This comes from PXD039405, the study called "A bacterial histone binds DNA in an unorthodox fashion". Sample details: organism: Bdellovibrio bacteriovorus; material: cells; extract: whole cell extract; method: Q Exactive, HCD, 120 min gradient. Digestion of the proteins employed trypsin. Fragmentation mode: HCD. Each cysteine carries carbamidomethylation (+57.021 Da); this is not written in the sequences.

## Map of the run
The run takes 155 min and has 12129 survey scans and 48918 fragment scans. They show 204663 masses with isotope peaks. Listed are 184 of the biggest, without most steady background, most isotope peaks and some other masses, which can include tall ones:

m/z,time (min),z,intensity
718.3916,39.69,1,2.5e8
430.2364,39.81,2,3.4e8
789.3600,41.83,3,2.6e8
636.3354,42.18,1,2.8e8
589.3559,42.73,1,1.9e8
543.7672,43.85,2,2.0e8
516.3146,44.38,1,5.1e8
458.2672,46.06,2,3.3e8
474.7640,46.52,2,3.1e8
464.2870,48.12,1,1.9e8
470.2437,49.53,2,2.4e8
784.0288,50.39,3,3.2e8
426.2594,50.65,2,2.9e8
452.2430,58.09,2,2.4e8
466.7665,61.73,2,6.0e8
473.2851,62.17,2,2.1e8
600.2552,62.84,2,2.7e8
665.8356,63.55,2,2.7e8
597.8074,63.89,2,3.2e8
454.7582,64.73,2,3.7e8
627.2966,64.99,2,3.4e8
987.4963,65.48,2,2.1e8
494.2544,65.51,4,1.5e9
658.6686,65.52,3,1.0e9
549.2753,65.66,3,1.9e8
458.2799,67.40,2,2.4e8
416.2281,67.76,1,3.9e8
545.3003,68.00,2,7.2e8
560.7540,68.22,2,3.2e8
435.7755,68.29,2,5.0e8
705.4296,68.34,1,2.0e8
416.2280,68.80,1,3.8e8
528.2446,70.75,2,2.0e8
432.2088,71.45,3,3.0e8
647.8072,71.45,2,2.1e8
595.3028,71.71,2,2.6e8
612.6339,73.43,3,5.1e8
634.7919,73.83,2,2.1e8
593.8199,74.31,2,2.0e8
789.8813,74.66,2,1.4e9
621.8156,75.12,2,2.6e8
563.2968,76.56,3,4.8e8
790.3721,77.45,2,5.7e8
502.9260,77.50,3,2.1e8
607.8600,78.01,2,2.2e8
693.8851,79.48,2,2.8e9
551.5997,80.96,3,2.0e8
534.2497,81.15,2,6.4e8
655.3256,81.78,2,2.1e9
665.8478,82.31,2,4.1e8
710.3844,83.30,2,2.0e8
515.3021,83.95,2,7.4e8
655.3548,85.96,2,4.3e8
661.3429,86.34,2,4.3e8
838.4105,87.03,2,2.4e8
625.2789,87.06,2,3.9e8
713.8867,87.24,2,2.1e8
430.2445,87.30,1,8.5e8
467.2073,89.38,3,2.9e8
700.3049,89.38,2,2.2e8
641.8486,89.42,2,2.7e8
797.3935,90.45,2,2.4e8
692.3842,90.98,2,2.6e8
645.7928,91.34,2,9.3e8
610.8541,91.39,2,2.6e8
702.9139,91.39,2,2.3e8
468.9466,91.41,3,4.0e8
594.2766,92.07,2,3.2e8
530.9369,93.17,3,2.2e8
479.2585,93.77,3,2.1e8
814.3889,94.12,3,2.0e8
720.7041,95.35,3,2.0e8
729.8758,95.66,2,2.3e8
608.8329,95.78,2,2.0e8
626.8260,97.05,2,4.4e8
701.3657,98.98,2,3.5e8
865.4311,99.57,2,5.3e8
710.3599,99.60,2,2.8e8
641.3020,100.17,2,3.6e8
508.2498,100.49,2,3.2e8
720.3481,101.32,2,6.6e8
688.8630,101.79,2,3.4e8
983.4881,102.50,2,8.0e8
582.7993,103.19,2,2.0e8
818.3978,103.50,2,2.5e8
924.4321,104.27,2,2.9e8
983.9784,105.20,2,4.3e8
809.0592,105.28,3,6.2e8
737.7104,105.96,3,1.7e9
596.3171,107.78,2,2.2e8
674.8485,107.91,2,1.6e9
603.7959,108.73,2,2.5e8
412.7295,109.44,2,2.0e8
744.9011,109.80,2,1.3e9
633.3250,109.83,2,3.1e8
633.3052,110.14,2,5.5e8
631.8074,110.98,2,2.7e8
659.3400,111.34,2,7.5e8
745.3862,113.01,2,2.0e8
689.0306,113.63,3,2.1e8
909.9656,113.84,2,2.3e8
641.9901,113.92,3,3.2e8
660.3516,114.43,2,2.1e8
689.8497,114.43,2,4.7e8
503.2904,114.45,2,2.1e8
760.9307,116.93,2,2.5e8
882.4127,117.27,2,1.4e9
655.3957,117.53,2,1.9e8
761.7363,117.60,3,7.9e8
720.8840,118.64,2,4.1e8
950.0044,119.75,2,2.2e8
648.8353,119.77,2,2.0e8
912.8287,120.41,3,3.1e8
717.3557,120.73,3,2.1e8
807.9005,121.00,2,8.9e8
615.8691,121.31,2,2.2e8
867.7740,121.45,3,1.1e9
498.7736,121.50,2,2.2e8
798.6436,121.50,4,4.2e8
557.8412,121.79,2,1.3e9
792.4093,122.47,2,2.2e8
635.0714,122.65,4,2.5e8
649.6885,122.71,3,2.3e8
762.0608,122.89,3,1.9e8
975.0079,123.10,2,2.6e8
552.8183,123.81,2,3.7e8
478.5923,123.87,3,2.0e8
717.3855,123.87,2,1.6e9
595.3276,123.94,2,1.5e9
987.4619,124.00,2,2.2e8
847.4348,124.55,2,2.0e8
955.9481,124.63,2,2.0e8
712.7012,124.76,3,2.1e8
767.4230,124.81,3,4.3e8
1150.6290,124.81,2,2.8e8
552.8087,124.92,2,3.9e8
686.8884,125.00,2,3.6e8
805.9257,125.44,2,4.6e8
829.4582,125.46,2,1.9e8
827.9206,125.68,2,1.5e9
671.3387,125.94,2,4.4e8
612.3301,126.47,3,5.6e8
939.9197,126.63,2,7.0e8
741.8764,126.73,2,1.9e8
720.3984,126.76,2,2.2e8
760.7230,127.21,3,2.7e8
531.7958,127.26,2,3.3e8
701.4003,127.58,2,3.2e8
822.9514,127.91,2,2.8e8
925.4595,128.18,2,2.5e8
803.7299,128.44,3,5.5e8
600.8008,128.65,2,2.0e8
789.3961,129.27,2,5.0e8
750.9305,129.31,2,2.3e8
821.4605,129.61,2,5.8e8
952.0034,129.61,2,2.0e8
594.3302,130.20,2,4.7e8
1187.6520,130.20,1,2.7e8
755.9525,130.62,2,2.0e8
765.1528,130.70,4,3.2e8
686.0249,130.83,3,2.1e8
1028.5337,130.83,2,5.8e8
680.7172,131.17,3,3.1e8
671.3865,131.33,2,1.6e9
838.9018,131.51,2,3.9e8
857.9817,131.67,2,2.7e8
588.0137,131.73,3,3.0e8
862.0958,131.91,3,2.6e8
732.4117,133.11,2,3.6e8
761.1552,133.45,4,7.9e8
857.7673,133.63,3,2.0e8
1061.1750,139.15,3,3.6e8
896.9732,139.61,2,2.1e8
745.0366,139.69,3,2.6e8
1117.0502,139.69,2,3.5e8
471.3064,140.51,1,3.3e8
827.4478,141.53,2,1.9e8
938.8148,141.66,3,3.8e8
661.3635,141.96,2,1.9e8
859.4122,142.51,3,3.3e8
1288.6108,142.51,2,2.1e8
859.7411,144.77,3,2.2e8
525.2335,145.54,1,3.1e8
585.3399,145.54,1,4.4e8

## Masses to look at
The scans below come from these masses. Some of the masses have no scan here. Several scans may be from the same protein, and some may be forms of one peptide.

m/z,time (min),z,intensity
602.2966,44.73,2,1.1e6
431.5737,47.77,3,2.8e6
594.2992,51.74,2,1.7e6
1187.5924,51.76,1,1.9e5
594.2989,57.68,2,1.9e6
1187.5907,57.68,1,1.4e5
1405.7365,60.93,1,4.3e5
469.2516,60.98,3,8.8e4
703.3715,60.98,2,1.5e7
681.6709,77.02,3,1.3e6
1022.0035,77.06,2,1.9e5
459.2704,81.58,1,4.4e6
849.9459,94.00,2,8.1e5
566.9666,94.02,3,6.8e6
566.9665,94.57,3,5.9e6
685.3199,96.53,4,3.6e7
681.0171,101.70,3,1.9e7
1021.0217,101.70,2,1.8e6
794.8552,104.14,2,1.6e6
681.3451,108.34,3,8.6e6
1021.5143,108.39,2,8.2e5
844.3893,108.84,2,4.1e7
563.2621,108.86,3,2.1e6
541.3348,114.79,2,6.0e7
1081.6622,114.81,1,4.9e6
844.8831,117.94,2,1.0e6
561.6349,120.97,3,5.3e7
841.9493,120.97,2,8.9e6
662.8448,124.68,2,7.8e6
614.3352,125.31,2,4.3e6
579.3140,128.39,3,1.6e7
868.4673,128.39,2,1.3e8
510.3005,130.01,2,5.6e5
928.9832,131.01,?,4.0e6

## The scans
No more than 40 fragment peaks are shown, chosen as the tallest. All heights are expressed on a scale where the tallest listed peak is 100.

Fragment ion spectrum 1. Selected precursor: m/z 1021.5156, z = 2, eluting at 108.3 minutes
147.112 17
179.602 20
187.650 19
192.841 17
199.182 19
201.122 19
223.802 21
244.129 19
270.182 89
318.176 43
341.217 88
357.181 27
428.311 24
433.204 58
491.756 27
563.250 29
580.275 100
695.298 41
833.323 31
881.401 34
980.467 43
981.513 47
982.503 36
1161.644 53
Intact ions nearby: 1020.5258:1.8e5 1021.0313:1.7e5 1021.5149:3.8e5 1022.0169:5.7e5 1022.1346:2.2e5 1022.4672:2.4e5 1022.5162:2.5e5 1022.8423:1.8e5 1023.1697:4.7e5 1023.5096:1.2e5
First choice: GVLAVEHNELVSVDFN(deam)GNK
Est. probability: 98%
Source protein: Glyceraldehyde-3-phosphate dehydrogenase (gapdh, Q6MP20)
Explained peaks:
m/z 147.112: y1
m/z 318.176: y3
m/z 433.204: y4
m/z 580.275: y5
m/z 695.298: y6
m/z 881.401: y8
m/z 980.467: y9
m/z 270.182: b3
m/z 341.217: b4
m/z 1161.644: b11
m/z 244.129: y2-NH3
m/z 563.250: y5-NH3

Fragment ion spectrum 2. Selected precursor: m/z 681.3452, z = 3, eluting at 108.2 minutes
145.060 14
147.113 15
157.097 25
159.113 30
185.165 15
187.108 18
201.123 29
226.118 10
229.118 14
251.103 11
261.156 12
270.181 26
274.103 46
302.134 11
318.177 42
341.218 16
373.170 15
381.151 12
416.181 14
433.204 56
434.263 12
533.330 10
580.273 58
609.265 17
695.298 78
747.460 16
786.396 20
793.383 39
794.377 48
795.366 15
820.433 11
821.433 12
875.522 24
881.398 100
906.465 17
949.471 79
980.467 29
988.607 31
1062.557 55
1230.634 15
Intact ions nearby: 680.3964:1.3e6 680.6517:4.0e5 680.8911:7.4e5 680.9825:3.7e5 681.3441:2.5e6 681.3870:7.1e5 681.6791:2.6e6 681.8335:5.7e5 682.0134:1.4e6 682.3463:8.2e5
Same neutral mass as scan 1, at another charge and at about the same time. Shared peaks include that scan's b4, y1, y3, y4, y5, y6, y8 and y9.
First choice: GVLAVEHNELVSVDFN(deam)GNK
Est. probability: 98%
Source protein: Glyceraldehyde-3-phosphate dehydrogenase (gapdh, Q6MP20)
Explained peaks:
m/z 147.113: y1
m/z 261.156: y2
m/z 318.177: y3
m/z 433.204: y4
m/z 580.273: y5
m/z 695.298: y6
m/z 881.398: y8
m/z 980.467: y9
m/z 157.097: b2
m/z 270.181: b3
m/z 341.218: b4
m/z 820.433: b8
m/z 949.471: b9
m/z 1062.557: b10
m/z 416.181: y4-NH3
m/z 159.113: VS-CO internal
m/z 187.108: VS internal
m/z 201.123: VE-CO internal
m/z 229.118: VE internal
m/z 302.134: SVD internal
m/z 381.151: EHN internal

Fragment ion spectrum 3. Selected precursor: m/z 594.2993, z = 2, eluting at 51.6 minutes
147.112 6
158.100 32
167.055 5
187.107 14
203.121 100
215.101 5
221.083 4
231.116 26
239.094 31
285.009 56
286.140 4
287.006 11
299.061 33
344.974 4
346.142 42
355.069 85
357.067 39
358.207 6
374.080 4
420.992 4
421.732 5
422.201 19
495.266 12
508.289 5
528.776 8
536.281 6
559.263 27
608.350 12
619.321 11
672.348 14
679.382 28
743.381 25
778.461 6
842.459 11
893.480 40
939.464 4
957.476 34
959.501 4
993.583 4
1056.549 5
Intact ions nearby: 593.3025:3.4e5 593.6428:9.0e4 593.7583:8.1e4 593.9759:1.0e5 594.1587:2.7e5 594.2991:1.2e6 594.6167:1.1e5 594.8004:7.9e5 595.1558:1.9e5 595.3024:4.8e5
First choice: MVDVALHM(ox)QK
Est. probability: 99%
Source protein: Glyceraldehyde-3-phosphate dehydrogenase (gapdh, Q6MP20)
Explained peaks:
m/z 147.112: y1
m/z 422.201: y3
m/z 559.263: y4
m/z 672.348: y5
m/z 743.381: y6
m/z 842.459: y7
m/z 421.732: y7(2+)
m/z 957.476: y8
m/z 1056.549: y9
m/z 528.776: y9(2+)
m/z 231.116: b2
m/z 346.142: b3
m/z 358.207: y3-CH4SO
m/z 495.266: y4-CH4SO
m/z 608.350: y5-CH4SO
m/z 679.382: y6-CH4SO
m/z 893.480: y8-CH4SO
m/z 939.464: y8-H2O
m/z 203.121: a2
m/z 187.107: VD-CO internal
m/z 215.101: VD internal
m/z 286.140: DVA internal

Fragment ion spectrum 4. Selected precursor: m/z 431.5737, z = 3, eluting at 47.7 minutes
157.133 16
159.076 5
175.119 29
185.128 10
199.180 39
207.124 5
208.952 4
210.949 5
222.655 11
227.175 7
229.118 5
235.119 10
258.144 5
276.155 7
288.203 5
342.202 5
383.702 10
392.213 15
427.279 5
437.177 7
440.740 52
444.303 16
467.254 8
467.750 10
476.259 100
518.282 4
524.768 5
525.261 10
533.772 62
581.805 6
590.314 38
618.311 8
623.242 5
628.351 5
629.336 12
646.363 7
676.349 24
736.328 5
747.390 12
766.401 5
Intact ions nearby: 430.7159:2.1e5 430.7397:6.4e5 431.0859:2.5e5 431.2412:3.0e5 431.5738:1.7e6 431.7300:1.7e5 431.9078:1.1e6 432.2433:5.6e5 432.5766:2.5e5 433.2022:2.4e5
First choice: ILDAPHSDLRR
Est. probability: 99%
Source protein: Glyceraldehyde-3-phosphate dehydrogenase (gapdh, Q6MP20)
Explained peaks:
m/z 175.119: y1
m/z 444.303: y3
m/z 222.655: y3(2+)
m/z 646.363: y5
m/z 392.213: y6(2+)
m/z 440.740: y7(2+)
m/z 476.259: y8(2+)
m/z 533.772: y9(2+)
m/z 590.314: y10(2+)
m/z 227.175: b2
m/z 342.202: b3
m/z 427.279: y3-NH3
m/z 628.351: y5-H2O
m/z 766.401: y6-NH3
m/z 383.702: y6-NH3(2+)
m/z 467.254: y8-H2O(2+)
m/z 467.750: y8-NH3(2+)
m/z 524.768: y9-H2O(2+)
m/z 525.261: y9-NH3(2+)
m/z 581.805: y10-NH3(2+)
m/z 629.336: b6-H2O
m/z 199.180: a2
m/z 207.124: PH-CO internal
m/z 229.118: LD internal
m/z 235.119: PH internal
m/z 437.177: PHSD internal

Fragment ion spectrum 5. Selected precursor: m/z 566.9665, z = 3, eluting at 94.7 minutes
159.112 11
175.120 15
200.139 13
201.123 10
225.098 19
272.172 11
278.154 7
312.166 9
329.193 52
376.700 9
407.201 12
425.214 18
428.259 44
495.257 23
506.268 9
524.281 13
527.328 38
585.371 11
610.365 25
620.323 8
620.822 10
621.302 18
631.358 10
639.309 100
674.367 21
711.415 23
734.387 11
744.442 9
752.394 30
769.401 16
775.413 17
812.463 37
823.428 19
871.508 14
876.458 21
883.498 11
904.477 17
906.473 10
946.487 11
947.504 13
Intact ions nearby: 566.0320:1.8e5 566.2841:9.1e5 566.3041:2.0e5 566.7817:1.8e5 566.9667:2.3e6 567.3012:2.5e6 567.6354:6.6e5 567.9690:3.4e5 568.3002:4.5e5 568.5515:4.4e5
First choice: HSSIVDLATTM(ox)VVGPR
Est. probability: 99%
Source protein: Glyceraldehyde-3-phosphate dehydrogenase (gapdh, Q6MP20)
Explained peaks:
m/z 175.120: y1
m/z 272.172: y2
m/z 329.193: y3
m/z 428.259: y4
m/z 527.328: y5
m/z 674.367: y6
m/z 775.413: y7
m/z 876.458: y8
m/z 947.504: y9
m/z 225.098: b2
m/z 425.214: b4
m/z 524.281: b5
m/z 639.309: b6
m/z 752.394: b7
m/z 376.700: b7(2+)
m/z 823.428: b8
m/z 312.166: y3-NH3
m/z 610.365: y6-CH4SO
m/z 711.415: y7-CH4SO
m/z 812.463: y8-CH4SO
m/z 883.498: y9-CH4SO
m/z 407.201: b4-H2O
m/z 506.268: b5-H2O
m/z 621.302: b6-H2O
m/z 734.387: b7-H2O
m/z 906.473: b9-H2O
m/z 201.123: SI internal

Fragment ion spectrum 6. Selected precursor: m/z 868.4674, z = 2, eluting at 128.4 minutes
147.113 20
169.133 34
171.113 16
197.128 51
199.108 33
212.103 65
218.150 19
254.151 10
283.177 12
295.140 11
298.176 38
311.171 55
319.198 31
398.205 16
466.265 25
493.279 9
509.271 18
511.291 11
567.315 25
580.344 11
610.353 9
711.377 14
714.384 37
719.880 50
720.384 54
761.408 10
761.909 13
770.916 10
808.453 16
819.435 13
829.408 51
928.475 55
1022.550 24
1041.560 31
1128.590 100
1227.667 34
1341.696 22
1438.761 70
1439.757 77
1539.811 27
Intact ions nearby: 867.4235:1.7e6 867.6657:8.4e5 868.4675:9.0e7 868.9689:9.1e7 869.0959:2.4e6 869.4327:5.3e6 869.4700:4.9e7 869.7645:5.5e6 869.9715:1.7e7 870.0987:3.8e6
First choice: VPTPNVSLVDFTFTAK
Est. probability: 99%
Source protein: Glyceraldehyde-3-phosphate dehydrogenase (gapdh, Q6MP20)
Explained peaks:
m/z 147.113: y1
m/z 218.150: y2
m/z 319.198: y3
m/z 466.265: y4
m/z 567.315: y5
m/z 714.384: y6
m/z 829.408: y7
m/z 928.475: y8
m/z 1041.560: y9
m/z 1128.590: y10
m/z 1227.667: y11
m/z 1341.696: y12
m/z 1438.761: y13
m/z 719.880: y13(2+)
m/z 1539.811: y14
m/z 197.128: b2
m/z 298.176: b3
m/z 509.271: b5
m/z 808.453: b8
m/z 1022.550: b10
m/z 169.133: a2
m/z 171.113: PT-CO internal
m/z 199.108: PT internal
m/z 212.103: PN internal
m/z 311.171: PNV internal
m/z 398.205: PNVS internal
m/z 610.353: PNVSLV internal
m/z 720.384: y13(2+) isotope
m/z 1439.757: y13 isotope

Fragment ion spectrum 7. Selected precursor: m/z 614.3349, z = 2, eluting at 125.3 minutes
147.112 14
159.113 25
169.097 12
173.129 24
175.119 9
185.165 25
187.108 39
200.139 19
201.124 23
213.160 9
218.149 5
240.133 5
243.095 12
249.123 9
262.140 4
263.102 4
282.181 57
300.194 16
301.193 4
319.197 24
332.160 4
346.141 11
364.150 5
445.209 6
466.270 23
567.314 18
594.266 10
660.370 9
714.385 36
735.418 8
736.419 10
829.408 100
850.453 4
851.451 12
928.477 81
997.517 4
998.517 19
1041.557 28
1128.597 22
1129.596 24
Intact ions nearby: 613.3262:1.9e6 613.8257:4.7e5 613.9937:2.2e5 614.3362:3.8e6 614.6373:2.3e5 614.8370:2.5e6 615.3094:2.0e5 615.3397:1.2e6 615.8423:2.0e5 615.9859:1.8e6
Relative to scan 6, the neutral mass is about 508.27 Da lighter. The peaks in common include scan 6's y3, y4, y5, y6, y7, y8, y9 and y10. Shifted by that mass: that scan's b8 to 300.194 (b3 here).
First choice: VSLVDFTFTAK
Est. probability: 99%
Source protein: Glyceraldehyde-3-phosphate dehydrogenase (gapdh, Q6MP20)
Explained peaks:
m/z 147.112: y1
m/z 218.149: y2
m/z 319.197: y3
m/z 466.270: y4
m/z 567.314: y5
m/z 714.385: y6
m/z 829.408: y7
m/z 928.477: y8
m/z 1041.557: y9
m/z 1128.597: y10
m/z 187.108: b2
m/z 300.194: b3
m/z 200.139: y2-H2O
m/z 201.124: y2-NH3
m/z 301.193: y3-H2O
m/z 169.097: b2-H2O
m/z 282.181: b3-H2O
m/z 159.113: a2
m/z 185.165: LV-CO internal
m/z 213.160: LV internal
m/z 249.123: FT internal
m/z 263.102: DF internal
m/z 346.141: DFT-H2O internal
m/z 364.150: DFT internal
m/z 1129.596: y10 isotope

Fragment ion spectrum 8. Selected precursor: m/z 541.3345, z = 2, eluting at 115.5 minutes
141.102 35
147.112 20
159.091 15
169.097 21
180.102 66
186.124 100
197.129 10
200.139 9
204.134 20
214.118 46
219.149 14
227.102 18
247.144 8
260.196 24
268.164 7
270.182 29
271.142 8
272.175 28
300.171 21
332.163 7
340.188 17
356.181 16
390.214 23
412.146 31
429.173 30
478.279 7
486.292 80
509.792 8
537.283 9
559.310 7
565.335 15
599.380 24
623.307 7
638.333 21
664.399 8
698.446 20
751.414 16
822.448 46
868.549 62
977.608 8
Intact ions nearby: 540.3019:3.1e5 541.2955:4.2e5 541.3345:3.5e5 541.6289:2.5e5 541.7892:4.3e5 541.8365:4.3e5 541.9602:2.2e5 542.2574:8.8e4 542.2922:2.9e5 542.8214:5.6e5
First choice: NVGLVLPELK
Est. probability: 99%
Source protein: Glyceraldehyde-3-phosphate dehydrogenase (gapdh, Q6MP20)
Explained peaks:
m/z 147.112: y1
m/z 260.196: y2
m/z 486.292: y4
m/z 599.380: y5
m/z 698.446: y6
m/z 868.549: y8
m/z 214.118: b2
m/z 271.142: b3
m/z 186.124: a2
m/z 270.182: VGL internal
m/z 340.188: LPE internal

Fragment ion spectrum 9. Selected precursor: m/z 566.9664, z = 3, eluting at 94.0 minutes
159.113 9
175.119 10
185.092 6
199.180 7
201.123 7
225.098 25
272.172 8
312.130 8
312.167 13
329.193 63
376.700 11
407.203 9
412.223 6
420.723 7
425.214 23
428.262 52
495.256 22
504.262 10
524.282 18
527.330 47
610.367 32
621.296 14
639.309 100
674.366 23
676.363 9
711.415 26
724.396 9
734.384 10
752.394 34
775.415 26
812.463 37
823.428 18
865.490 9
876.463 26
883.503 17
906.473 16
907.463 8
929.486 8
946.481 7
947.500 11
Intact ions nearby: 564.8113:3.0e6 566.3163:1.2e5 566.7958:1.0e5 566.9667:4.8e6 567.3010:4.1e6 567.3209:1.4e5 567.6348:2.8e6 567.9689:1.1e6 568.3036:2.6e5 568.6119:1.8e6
Same precursor as scan 5. The peaks in common include that scan's y2, y3, y4, y5, y6, y7, y8 and y9.
First choice: HSSIVDLATTM(ox)VVGPR
Est. probability: 99%
Source protein: Glyceraldehyde-3-phosphate dehydrogenase (gapdh, Q6MP20)
Explained peaks:
m/z 175.119: y1
m/z 272.172: y2
m/z 329.193: y3
m/z 428.262: y4
m/z 527.330: y5
m/z 674.366: y6
m/z 775.415: y7
m/z 876.463: y8
m/z 947.500: y9
m/z 225.098: b2
m/z 312.130: b3
m/z 425.214: b4
m/z 524.282: b5
m/z 639.309: b6
m/z 752.394: b7
m/z 376.700: b7(2+)
m/z 823.428: b8
m/z 412.223: b8(2+)
m/z 312.167: y3-NH3
m/z 610.367: y6-CH4SO
m/z 711.415: y7-CH4SO
m/z 812.463: y8-CH4SO
m/z 883.503: y9-CH4SO
m/z 929.486: y9-H2O
m/z 407.203: b4-H2O
m/z 621.296: b6-H2O
m/z 734.384: b7-H2O
m/z 906.473: b9-H2O
m/z 504.262: b10-H2O(2+)
m/z 724.396: a7
m/z 201.123: SI internal

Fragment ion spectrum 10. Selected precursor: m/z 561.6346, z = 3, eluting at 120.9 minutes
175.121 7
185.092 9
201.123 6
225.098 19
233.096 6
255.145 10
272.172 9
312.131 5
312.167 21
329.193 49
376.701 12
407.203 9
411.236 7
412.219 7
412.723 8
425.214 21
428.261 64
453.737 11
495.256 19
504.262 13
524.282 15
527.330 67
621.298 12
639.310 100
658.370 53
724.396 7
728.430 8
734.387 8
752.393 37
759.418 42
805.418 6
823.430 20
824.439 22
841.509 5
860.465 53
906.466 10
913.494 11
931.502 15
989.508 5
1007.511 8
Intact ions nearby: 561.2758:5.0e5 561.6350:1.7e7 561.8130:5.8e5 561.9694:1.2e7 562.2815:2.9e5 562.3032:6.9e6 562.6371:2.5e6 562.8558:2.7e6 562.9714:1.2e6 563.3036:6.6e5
Compared with scan 9, this peptide measures about 16.00 Da lighter. Recurring here: that scan's b7(2+), b8, b8(2+), y1, y2, y3, y4 and y5. Shifted by that mass: scan 9's y6 to 658.370, y7 to 759.418, y8 to 860.465, y9 to 931.502.
First choice: HSSIVDLATTMVVGPR
Est. probability: 99%
Source protein: Glyceraldehyde-3-phosphate dehydrogenase (gapdh, Q6MP20)
Explained peaks:
m/z 175.121: y1
m/z 272.172: y2
m/z 329.193: y3
m/z 428.261: y4
m/z 527.330: y5
m/z 658.370: y6
m/z 759.418: y7
m/z 860.465: y8
m/z 931.502: y9
m/z 225.098: b2
m/z 312.131: b3
m/z 425.214: b4
m/z 524.282: b5
m/z 639.310: b6
m/z 752.393: b7
m/z 376.701: b7(2+)
m/z 823.430: b8
m/z 412.219: b8(2+)
m/z 255.145: y2-NH3
m/z 312.167: y3-NH3
m/z 411.236: y4-NH3
m/z 913.494: y9-H2O
m/z 407.203: b4-H2O
m/z 621.298: b6-H2O
m/z 734.387: b7-H2O
m/z 805.418: b8-H2O
m/z 906.466: b9-H2O
m/z 453.737: b9-H2O(2+)
m/z 1007.511: b10-H2O
m/z 504.262: b10-H2O(2+)
m/z 724.396: a7
m/z 201.123: SI internal
m/z 233.096: TM internal

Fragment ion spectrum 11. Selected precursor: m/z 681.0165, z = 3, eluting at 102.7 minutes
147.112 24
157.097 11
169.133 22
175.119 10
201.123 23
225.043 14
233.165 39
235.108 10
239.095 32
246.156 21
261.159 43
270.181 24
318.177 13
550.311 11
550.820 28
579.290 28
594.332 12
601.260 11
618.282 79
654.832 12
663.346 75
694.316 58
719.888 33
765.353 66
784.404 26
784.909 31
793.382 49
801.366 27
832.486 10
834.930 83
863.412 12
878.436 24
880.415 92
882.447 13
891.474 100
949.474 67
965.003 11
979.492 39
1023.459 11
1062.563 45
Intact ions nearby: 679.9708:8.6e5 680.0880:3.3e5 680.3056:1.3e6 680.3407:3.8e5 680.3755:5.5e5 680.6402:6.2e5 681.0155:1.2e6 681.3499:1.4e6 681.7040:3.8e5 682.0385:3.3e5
Against scan 2, the neutral mass is about 0.99 Da lighter. The peaks in common include that scan's b2, b3, b9, b10, y1, y2 and y3. Moved by the same mass: scan 2's y5 to 579.290, y6 to 694.316, y8 to 880.415, y9 to 979.492.
First choice: GVLAVEHNELVSVDFNGNK
Est. probability: 99%
Source protein: Glyceraldehyde-3-phosphate dehydrogenase (gapdh, Q6MP20)
Explained peaks:
m/z 147.112: y1
m/z 261.159: y2
m/z 318.177: y3
m/z 579.290: y5
m/z 694.316: y6
m/z 793.382: y7
m/z 880.415: y8
m/z 979.492: y9
m/z 157.097: b2
m/z 270.181: b3
m/z 949.474: b9
m/z 1062.563: b10
m/z 882.447: b17-NH3(2+)

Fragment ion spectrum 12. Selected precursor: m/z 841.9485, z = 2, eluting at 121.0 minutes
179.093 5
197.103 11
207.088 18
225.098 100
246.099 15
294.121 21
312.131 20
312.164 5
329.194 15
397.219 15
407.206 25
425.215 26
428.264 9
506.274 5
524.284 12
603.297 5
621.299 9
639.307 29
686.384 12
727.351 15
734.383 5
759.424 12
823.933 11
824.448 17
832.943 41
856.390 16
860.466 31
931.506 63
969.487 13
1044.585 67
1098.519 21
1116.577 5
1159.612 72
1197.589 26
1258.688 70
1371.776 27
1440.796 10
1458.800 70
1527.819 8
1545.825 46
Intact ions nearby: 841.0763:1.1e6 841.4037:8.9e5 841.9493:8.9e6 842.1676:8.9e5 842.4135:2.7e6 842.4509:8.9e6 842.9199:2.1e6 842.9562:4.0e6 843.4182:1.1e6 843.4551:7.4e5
The same neutral mass as scan 10, at another charge and at about the same time. The peaks in common include scan 10's b4, b5, b6, y3, y4, y7, y8 and y9.
First choice: HSSIVDLATTMVVGPR
Est. probability: 99%
Source protein: Glyceraldehyde-3-phosphate dehydrogenase (gapdh, Q6MP20)
Explained peaks:
m/z 329.194: y3
m/z 428.264: y4
m/z 759.424: y7
m/z 860.466: y8
m/z 931.506: y9
m/z 1044.585: y10
m/z 1159.612: y11
m/z 1258.688: y12
m/z 1371.776: y13
m/z 686.384: y13(2+)
m/z 1458.800: y14
m/z 1545.825: y15
m/z 225.098: b2
m/z 312.131: b3
m/z 425.215: b4
m/z 524.284: b5
m/z 639.307: b6
m/z 312.164: y3-NH3
m/z 1440.796: y14-H2O
m/z 1527.819: y15-H2O
m/z 207.088: b2-H2O
m/z 294.121: b3-H2O
m/z 407.206: b4-H2O
m/z 506.274: b5-H2O
m/z 621.299: b6-H2O
m/z 734.383: b7-H2O
m/z 197.103: a2
m/z 397.219: a4
m/z 832.943: precursor-H2O(2+)

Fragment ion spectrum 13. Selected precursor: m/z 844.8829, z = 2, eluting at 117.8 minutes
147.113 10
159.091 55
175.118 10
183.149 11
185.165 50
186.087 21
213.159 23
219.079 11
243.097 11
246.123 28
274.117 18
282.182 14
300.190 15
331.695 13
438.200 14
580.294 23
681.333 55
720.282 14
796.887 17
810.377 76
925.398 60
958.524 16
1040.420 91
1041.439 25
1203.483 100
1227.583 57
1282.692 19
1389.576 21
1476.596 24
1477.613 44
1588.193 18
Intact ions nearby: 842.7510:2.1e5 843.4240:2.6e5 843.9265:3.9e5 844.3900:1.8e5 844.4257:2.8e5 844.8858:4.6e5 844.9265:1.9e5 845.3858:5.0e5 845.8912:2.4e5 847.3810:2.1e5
First choice: VLSWYDN(deam)ETGFSNR
Est. probability: 99%
Source protein: Glyceraldehyde-3-phosphate dehydrogenase (gapdh, Q6MP20)
Explained peaks:
m/z 175.118: y1
m/z 681.333: y6
m/z 810.377: y7
m/z 925.398: y8
m/z 1040.420: y9
m/z 1203.483: y10
m/z 1389.576: y11
m/z 1476.596: y12
m/z 213.159: b2
m/z 300.190: b3
m/z 282.182: b3-H2O
m/z 185.165: a2
m/z 246.123: SW-CO internal
m/z 274.117: SW internal
m/z 159.091: imm W

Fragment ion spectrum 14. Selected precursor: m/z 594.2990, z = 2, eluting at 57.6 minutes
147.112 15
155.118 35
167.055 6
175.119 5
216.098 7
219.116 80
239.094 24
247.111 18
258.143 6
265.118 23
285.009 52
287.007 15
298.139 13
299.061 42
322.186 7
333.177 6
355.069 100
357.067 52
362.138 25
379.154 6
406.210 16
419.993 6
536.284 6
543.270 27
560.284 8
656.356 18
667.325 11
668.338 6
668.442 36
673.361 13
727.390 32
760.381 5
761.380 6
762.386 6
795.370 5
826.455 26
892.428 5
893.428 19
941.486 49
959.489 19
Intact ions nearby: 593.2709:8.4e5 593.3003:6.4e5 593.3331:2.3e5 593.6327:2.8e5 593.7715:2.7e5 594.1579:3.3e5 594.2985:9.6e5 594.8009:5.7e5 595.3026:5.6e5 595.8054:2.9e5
First choice: M(ox)VDVALHMQK
Est. probability: 99%
Source protein: Glyceraldehyde-3-phosphate dehydrogenase (gapdh, Q6MP20)
Explained peaks:
m/z 147.112: y1
m/z 406.210: y3
m/z 543.270: y4
m/z 656.356: y5
m/z 727.390: y6
m/z 826.455: y7
m/z 941.486: y8
m/z 247.111: b2
m/z 362.138: b3
m/z 258.143: y2-NH3
m/z 298.139: b3-CH4SO
m/z 219.116: a2
m/z 322.186: ALH internal

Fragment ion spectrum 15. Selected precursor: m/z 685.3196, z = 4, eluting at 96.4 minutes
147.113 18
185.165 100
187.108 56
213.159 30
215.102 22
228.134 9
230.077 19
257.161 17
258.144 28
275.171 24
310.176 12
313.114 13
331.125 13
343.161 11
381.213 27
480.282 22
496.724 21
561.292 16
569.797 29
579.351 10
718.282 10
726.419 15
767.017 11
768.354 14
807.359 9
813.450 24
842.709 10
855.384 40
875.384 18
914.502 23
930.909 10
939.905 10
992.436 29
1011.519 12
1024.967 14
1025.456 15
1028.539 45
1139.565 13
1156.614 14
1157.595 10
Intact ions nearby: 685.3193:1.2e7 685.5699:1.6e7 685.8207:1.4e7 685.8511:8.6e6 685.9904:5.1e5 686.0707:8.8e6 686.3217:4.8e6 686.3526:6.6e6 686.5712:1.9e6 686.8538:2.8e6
First choice: VLNESFGIEHGTMMTVHSYTNDQK
Est. probability: 45%
Other possibilities: VLNDTFGIEHGTMMTVHSYTNDQK, 45%
More than one sequence is compatible with the scan.
Explained peaks (top candidate):
m/z 147.113: y1
m/z 275.171: y2
m/z 768.354: y6
m/z 855.384: y7
m/z 992.436: y8
m/z 496.724: y8(2+)
m/z 875.384: y15(2+)
m/z 939.905: y16(2+)
m/z 1024.967: y18(2+)
m/z 842.709: y22(3+)
m/z 213.159: b2
m/z 257.161: y2-H2O
m/z 258.144: y2-NH3
m/z 930.909: y16-H2O(2+)
m/z 310.176: b3-NH3
m/z 185.165: a2
m/z 228.134: LN internal
m/z 230.077: ND internal
m/z 313.114: NES-H2O internal
m/z 331.125: NES internal

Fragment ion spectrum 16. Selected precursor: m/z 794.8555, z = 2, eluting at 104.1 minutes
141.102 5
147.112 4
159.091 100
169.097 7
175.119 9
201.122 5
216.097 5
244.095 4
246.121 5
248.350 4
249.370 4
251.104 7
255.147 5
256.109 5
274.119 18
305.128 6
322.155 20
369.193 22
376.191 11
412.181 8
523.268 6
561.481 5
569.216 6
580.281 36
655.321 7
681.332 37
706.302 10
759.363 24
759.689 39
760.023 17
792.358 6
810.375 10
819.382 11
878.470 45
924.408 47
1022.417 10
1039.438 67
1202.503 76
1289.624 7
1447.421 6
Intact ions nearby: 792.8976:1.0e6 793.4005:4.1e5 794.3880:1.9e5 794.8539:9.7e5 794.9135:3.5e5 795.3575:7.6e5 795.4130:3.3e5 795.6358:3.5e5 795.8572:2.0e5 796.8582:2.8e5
Compared with scan 13, the neutral mass is about 100.05 Da lighter. The peaks in common include that scan's y1, y6 and y7.
First choice: LSWYDNETGFSNR
Est. probability: 99%
Source protein: Glyceraldehyde-3-phosphate dehydrogenase (gapdh, Q6MP20)
Explained peaks:
m/z 175.119: y1
m/z 376.191: y3
m/z 523.268: y4
m/z 580.281: y5
m/z 681.332: y6
m/z 810.375: y7
m/z 924.408: y8
m/z 1039.438: y9
m/z 1202.503: y10
m/z 201.122: b2
m/z 792.358: y7-H2O
m/z 1022.417: y9-NH3
m/z 369.193: b3-H2O
m/z 246.121: SW-CO internal
m/z 256.109: SW-H2O internal
m/z 274.119: SW internal
m/z 159.091: imm W

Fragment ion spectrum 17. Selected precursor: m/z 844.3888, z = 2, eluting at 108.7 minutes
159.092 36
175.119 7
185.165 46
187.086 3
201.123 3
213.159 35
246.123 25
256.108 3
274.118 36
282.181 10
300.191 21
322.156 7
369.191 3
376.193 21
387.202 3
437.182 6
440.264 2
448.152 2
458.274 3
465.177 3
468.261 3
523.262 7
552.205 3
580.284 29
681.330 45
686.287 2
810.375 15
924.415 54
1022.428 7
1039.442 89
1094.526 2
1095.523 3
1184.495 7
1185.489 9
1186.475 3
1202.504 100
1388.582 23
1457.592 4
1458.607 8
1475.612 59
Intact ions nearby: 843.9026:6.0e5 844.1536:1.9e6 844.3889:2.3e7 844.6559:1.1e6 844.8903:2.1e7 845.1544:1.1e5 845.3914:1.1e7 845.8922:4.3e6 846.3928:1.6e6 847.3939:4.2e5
Against scan 13, this peptide measures about 0.99 Da lighter. Shared peaks include that scan's b2, b3, y1, y6 and y7. Moved by the same mass: scan 13's y8 to 924.415, y9 to 1039.442, y10 to 1202.504, y11 to 1388.582, y12 to 1475.612.
First choice: VLSWYDNETGFSNR
Est. probability: 99%
Source protein: Glyceraldehyde-3-phosphate dehydrogenase (gapdh, Q6MP20)
Explained peaks:
m/z 175.119: y1
m/z 376.193: y3
m/z 523.262: y4
m/z 580.284: y5
m/z 681.330: y6
m/z 810.375: y7
m/z 924.415: y8
m/z 1039.442: y9
m/z 1202.504: y10
m/z 1388.582: y11
m/z 1475.612: y12
m/z 213.159: b2
m/z 300.191: b3
m/z 1184.495: y10-H2O
m/z 1185.489: y10-NH3
m/z 686.287: y11-NH3(2+)
m/z 1457.592: y12-H2O
m/z 282.181: b3-H2O
m/z 468.261: b4-H2O
m/z 185.165: a2
m/z 201.123: LS internal
m/z 246.123: SW-CO internal
m/z 256.108: SW-H2O internal
m/z 274.118: SW internal
m/z 369.191: LSW-H2O internal
m/z 387.202: LSW internal
m/z 437.182: SWY internal
m/z 465.177: WYD internal
m/z 552.205: SWYD internal
m/z 159.092: imm W

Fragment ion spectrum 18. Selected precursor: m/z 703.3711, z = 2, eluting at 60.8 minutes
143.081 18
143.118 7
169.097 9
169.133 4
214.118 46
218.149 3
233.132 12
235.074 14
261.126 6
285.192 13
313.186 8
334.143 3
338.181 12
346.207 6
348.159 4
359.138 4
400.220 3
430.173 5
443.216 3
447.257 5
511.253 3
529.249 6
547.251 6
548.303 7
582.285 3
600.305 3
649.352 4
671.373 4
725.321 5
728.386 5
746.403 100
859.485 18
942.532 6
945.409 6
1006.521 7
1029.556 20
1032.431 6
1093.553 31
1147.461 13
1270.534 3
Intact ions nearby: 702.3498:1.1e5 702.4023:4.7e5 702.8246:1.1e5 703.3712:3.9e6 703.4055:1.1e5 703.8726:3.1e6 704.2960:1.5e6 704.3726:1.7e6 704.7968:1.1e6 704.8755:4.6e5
First choice: AAAVSM(ox)IPTTTGAAK
Est. probability: 99%
Source protein: Glyceraldehyde-3-phosphate dehydrogenase (gapdh, Q6MP20)
Explained peaks:
m/z 218.149: y2
m/z 346.207: y4
m/z 447.257: y5
m/z 548.303: y6
m/z 649.352: y7
m/z 746.403: y8
m/z 859.485: y9
m/z 1006.521: y10
m/z 1093.553: y11
m/z 143.081: b2
m/z 214.118: b3
m/z 313.186: b4
m/z 400.220: b5
m/z 547.251: b6
m/z 728.386: y8-H2O
m/z 1029.556: y11-CH4SO
m/z 285.192: a4
m/z 671.373: precursor-CH4SO(2+)
m/z 235.074: SM(ox) internal
m/z 334.143: VSM(ox) internal
m/z 348.159: SM(ox)I internal
Apparently also in the isolation window: M(ox)LDSGYNSADYR, charge 2, m/z 704.30; its peaks: b2 261.126, y2 338.181, y6 725.321, y8 945.409, y9 1032.431, y10 1147.461

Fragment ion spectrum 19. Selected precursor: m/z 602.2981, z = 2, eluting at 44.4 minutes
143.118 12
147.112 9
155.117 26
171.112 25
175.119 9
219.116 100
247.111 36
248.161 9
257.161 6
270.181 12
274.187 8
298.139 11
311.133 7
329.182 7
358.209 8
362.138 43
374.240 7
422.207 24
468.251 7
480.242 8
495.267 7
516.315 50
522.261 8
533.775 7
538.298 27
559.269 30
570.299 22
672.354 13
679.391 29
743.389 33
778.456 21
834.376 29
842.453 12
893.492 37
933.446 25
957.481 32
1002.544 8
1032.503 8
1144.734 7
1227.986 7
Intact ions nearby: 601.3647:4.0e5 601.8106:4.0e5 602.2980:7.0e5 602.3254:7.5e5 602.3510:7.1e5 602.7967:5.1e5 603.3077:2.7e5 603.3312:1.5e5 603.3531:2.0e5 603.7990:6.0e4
Compared with scan 3, this peptide measures about 16.00 Da heavier. Recurring here: that scan's y1, y3, y4, y5, y6, y7 and y8. Moved by the same mass: that scan's b2 to 247.111, b3 to 362.138.
First choice: M(ox)VDVALHM(ox)QK
Est. probability: 99%
Source protein: Glyceraldehyde-3-phosphate dehydrogenase (gapdh, Q6MP20)
Explained peaks:
m/z 147.112: y1
m/z 422.207: y3
m/z 559.269: y4
m/z 672.354: y5
m/z 743.389: y6
m/z 842.453: y7
m/z 957.481: y8
m/z 247.111: b2
m/z 362.138: b3
m/z 257.161: y2-H2O
m/z 358.209: y3-CH4SO
m/z 495.267: y4-CH4SO
m/z 679.391: y6-CH4SO
m/z 778.456: y7-CH4SO
m/z 298.139: b3-CH4SO
m/z 219.116: a2
m/z 570.299: precursor-CH4SO(2+)
m/z 143.118: VA-CO internal
m/z 171.112: VA internal

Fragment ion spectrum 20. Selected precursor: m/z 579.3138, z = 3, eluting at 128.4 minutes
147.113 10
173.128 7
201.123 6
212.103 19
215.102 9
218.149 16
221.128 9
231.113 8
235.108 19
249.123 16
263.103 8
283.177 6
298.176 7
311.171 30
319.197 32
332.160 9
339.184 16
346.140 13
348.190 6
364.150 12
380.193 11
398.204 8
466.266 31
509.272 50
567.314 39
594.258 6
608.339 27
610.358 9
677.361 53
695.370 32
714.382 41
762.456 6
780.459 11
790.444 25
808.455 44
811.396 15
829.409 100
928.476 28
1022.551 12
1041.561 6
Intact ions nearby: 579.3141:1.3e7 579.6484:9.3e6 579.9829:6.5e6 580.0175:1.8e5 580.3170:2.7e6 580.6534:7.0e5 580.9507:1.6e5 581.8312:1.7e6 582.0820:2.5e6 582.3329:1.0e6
Same neutral mass as scan 6, in a different charge state and at about the same time. Recurring here: that scan's y2, y3, y4, y5, y6, y7, y8 and y9.
First choice: VPTPNVSLVDFTFTAK
Est. probability: 95%
Source protein: Glyceraldehyde-3-phosphate dehydrogenase (gapdh, Q6MP20)
Explained peaks:
m/z 147.113: y1
m/z 218.149: y2
m/z 319.197: y3
m/z 466.266: y4
m/z 567.314: y5
m/z 714.382: y6
m/z 829.409: y7
m/z 928.476: y8
m/z 1041.561: y9
m/z 298.176: b3
m/z 509.272: b5
m/z 608.339: b6
m/z 695.370: b7
m/z 808.455: b8
m/z 1022.551: b10
m/z 201.123: y2-NH3
m/z 811.396: y7-H2O
m/z 677.361: b7-H2O
m/z 790.444: b8-H2O
m/z 780.459: a8
m/z 212.103: PN internal
m/z 215.102: VD internal
m/z 221.128: FT-CO internal
m/z 231.113: FT-H2O internal
m/z 235.108: DF-CO internal
m/z 249.123: FT internal
m/z 263.103: DF internal
m/z 311.171: PNV internal
m/z 346.140: DFT-H2O internal
m/z 364.150: DFT internal
m/z 398.204: PNVS internal
m/z 610.358: PNVSLV internal

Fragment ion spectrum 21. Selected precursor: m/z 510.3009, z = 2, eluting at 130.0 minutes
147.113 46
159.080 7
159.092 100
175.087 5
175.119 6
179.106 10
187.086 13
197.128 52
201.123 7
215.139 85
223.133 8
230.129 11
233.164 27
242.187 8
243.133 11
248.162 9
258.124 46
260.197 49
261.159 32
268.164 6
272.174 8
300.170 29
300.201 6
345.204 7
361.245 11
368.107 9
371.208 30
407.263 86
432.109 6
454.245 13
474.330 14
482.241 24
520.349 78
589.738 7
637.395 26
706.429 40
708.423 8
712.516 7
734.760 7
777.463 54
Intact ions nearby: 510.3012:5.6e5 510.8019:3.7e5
First choice: ELAWIFLK
Est. probability: 99%
Source protein: Chromate transport protein (chrA, Q6MM16)
Explained peaks:
m/z 147.113: y1
m/z 260.197: y2
m/z 407.263: y3
m/z 520.349: y4
m/z 706.429: y5
m/z 777.463: y6
m/z 243.133: b2
m/z 242.187: y2-H2O
m/z 345.204: y5-NH3(2+)
m/z 482.241: b4-H2O
m/z 215.139: a2
m/z 230.129: AW-CO internal
m/z 233.164: IF-CO internal
m/z 258.124: AW internal
m/z 261.159: IF internal
m/z 272.174: WI-CO internal
m/z 300.170: WI internal
m/z 371.208: LAW internal
m/z 159.092: imm W

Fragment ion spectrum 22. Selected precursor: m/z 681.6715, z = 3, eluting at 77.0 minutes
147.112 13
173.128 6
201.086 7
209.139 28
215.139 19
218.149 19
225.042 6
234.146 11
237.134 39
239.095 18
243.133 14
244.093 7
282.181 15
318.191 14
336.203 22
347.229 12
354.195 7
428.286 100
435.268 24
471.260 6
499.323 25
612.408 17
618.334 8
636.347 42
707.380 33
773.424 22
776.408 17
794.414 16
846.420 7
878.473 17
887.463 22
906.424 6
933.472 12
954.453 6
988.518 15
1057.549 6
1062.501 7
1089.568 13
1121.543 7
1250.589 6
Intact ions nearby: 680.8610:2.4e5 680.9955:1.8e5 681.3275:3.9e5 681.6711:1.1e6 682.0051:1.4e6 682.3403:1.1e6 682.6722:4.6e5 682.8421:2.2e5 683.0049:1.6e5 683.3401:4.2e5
First choice: HVVVSNASCTTN(deam)CLAPLAK
Est. probability: 95%
Source protein: Glyceraldehyde-3-phosphate dehydrogenase (gapdh, Q6MP20)
Explained peaks:
m/z 147.112: y1
m/z 218.149: y2
m/z 428.286: y4
m/z 499.323: y5
m/z 612.408: y6
m/z 887.463: y8
m/z 988.518: y9
m/z 1089.568: y10
m/z 237.134: b2
m/z 336.203: b3
m/z 435.268: b4
m/z 636.347: b6
m/z 707.380: b7
m/z 354.195: b7(2+)
m/z 794.414: b8
m/z 954.453: b9
m/z 318.191: b3-H2O
m/z 618.334: b6-H2O
m/z 776.408: b8-H2O
m/z 209.139: a2
m/z 282.181: LAP internal

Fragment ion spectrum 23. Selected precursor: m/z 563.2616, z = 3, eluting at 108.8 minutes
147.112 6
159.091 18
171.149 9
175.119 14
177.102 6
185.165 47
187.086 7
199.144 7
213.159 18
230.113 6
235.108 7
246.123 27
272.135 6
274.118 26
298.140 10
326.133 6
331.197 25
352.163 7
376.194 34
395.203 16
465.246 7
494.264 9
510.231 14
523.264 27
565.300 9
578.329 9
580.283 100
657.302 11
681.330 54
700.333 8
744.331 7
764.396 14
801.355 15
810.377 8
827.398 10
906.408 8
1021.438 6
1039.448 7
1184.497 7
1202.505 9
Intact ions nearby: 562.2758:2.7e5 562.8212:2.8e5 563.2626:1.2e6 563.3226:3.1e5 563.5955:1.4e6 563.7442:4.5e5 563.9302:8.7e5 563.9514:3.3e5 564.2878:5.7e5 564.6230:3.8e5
The same neutral mass as scan 17, at another charge and at about the same time. Recurring here: that scan's y1, y3, y4, y5, y6, y7, y9 and y10.
First choice: VLSWYDNETGFSNR
Est. probability: 99%
Source protein: Glyceraldehyde-3-phosphate dehydrogenase (gapdh, Q6MP20)
Explained peaks:
m/z 175.119: y1
m/z 376.194: y3
m/z 523.264: y4
m/z 580.283: y5
m/z 681.330: y6
m/z 810.377: y7
m/z 1039.448: y9
m/z 1202.505: y10
m/z 213.159: b2
m/z 272.135: y2-NH3
m/z 906.408: y8-H2O
m/z 1021.438: y9-H2O
m/z 1184.497: y10-H2O
m/z 185.165: a2
m/z 235.108: FS internal
m/z 246.123: SW-CO internal
m/z 274.118: SW internal
m/z 159.091: imm W
Apparently also in the isolation window: VHDLIGEVDFAYPSK, charge 3, m/z 563.95; its peaks: y1 147.112, y3 331.197, b3 352.163, b4 465.246, y4 494.264, y5 565.300, b5 578.329, b7 764.396, y7 827.398

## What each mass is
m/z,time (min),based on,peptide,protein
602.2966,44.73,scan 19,M(ox)VDVALHM(ox)QK,gapdh
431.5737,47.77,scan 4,ILDAPHSDLRR,gapdh
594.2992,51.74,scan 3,MVDVALHM(ox)QK,gapdh
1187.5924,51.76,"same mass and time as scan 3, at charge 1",MVDVALHM(ox)QK,gapdh
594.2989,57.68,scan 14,M(ox)VDVALHMQK,gapdh
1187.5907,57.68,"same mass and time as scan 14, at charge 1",M(ox)VDVALHMQK,gapdh
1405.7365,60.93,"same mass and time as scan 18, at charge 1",AAAVSM(ox)IPTTTGAAK,gapdh
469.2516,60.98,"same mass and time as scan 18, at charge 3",AAAVSM(ox)IPTTTGAAK,gapdh
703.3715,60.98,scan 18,AAAVSM(ox)IPTTTGAAK,gapdh
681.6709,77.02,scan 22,HVVVSNASCTTN(deam)CLAPLAK,gapdh
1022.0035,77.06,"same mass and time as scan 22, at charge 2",HVVVSNASCTTN(deam)CLAPLAK,gapdh
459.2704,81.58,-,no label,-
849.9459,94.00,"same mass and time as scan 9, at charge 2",HSSIVDLATTM(ox)VVGPR,gapdh
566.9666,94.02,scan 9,HSSIVDLATTM(ox)VVGPR,gapdh
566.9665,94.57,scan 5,HSSIVDLATTM(ox)VVGPR,gapdh
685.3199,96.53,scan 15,VLNESFGIEHGTMMTVHSYTNDQK (only a guess),-
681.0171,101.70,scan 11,GVLAVEHNELVSVDFNGNK,gapdh
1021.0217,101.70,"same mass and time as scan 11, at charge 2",GVLAVEHNELVSVDFNGNK,gapdh
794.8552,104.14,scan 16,LSWYDNETGFSNR,gapdh
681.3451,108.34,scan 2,GVLAVEHNELVSVDFN(deam)GNK,gapdh
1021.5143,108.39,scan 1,GVLAVEHNELVSVDFN(deam)GNK,gapdh
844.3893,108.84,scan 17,VLSWYDNETGFSNR,gapdh
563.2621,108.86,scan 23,VLSWYDNETGFSNR,gapdh
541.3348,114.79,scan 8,NVGLVLPELK,gapdh
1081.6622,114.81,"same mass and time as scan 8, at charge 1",NVGLVLPELK,gapdh
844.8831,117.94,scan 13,VLSWYDN(deam)ETGFSNR,gapdh
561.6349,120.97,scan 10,HSSIVDLATTMVVGPR,gapdh
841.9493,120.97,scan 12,HSSIVDLATTMVVGPR,gapdh
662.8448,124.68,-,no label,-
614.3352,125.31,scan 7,VSLVDFTFTAK,gapdh
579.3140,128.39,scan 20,VPTPNVSLVDFTFTAK,gapdh
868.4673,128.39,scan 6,VPTPNVSLVDFTFTAK,gapdh
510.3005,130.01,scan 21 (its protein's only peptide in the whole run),ELAWIFLK,chrA (rests on one peptide)
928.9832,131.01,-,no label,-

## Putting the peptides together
- Scans 1, 2, 3, 4, 5, 6, 7, 8, 9, 10, 11, 12, 13, 14, 16, 17, 18, 19, 20, 22 and 23: 11 peptides of Glyceraldehyde-3-phosphate dehydrogenase (gapdh, Q6MP20). These scans cover residues 144-162, 187-197, 200-224, 234-249, 271-305 and 309-332 of its 335 residues.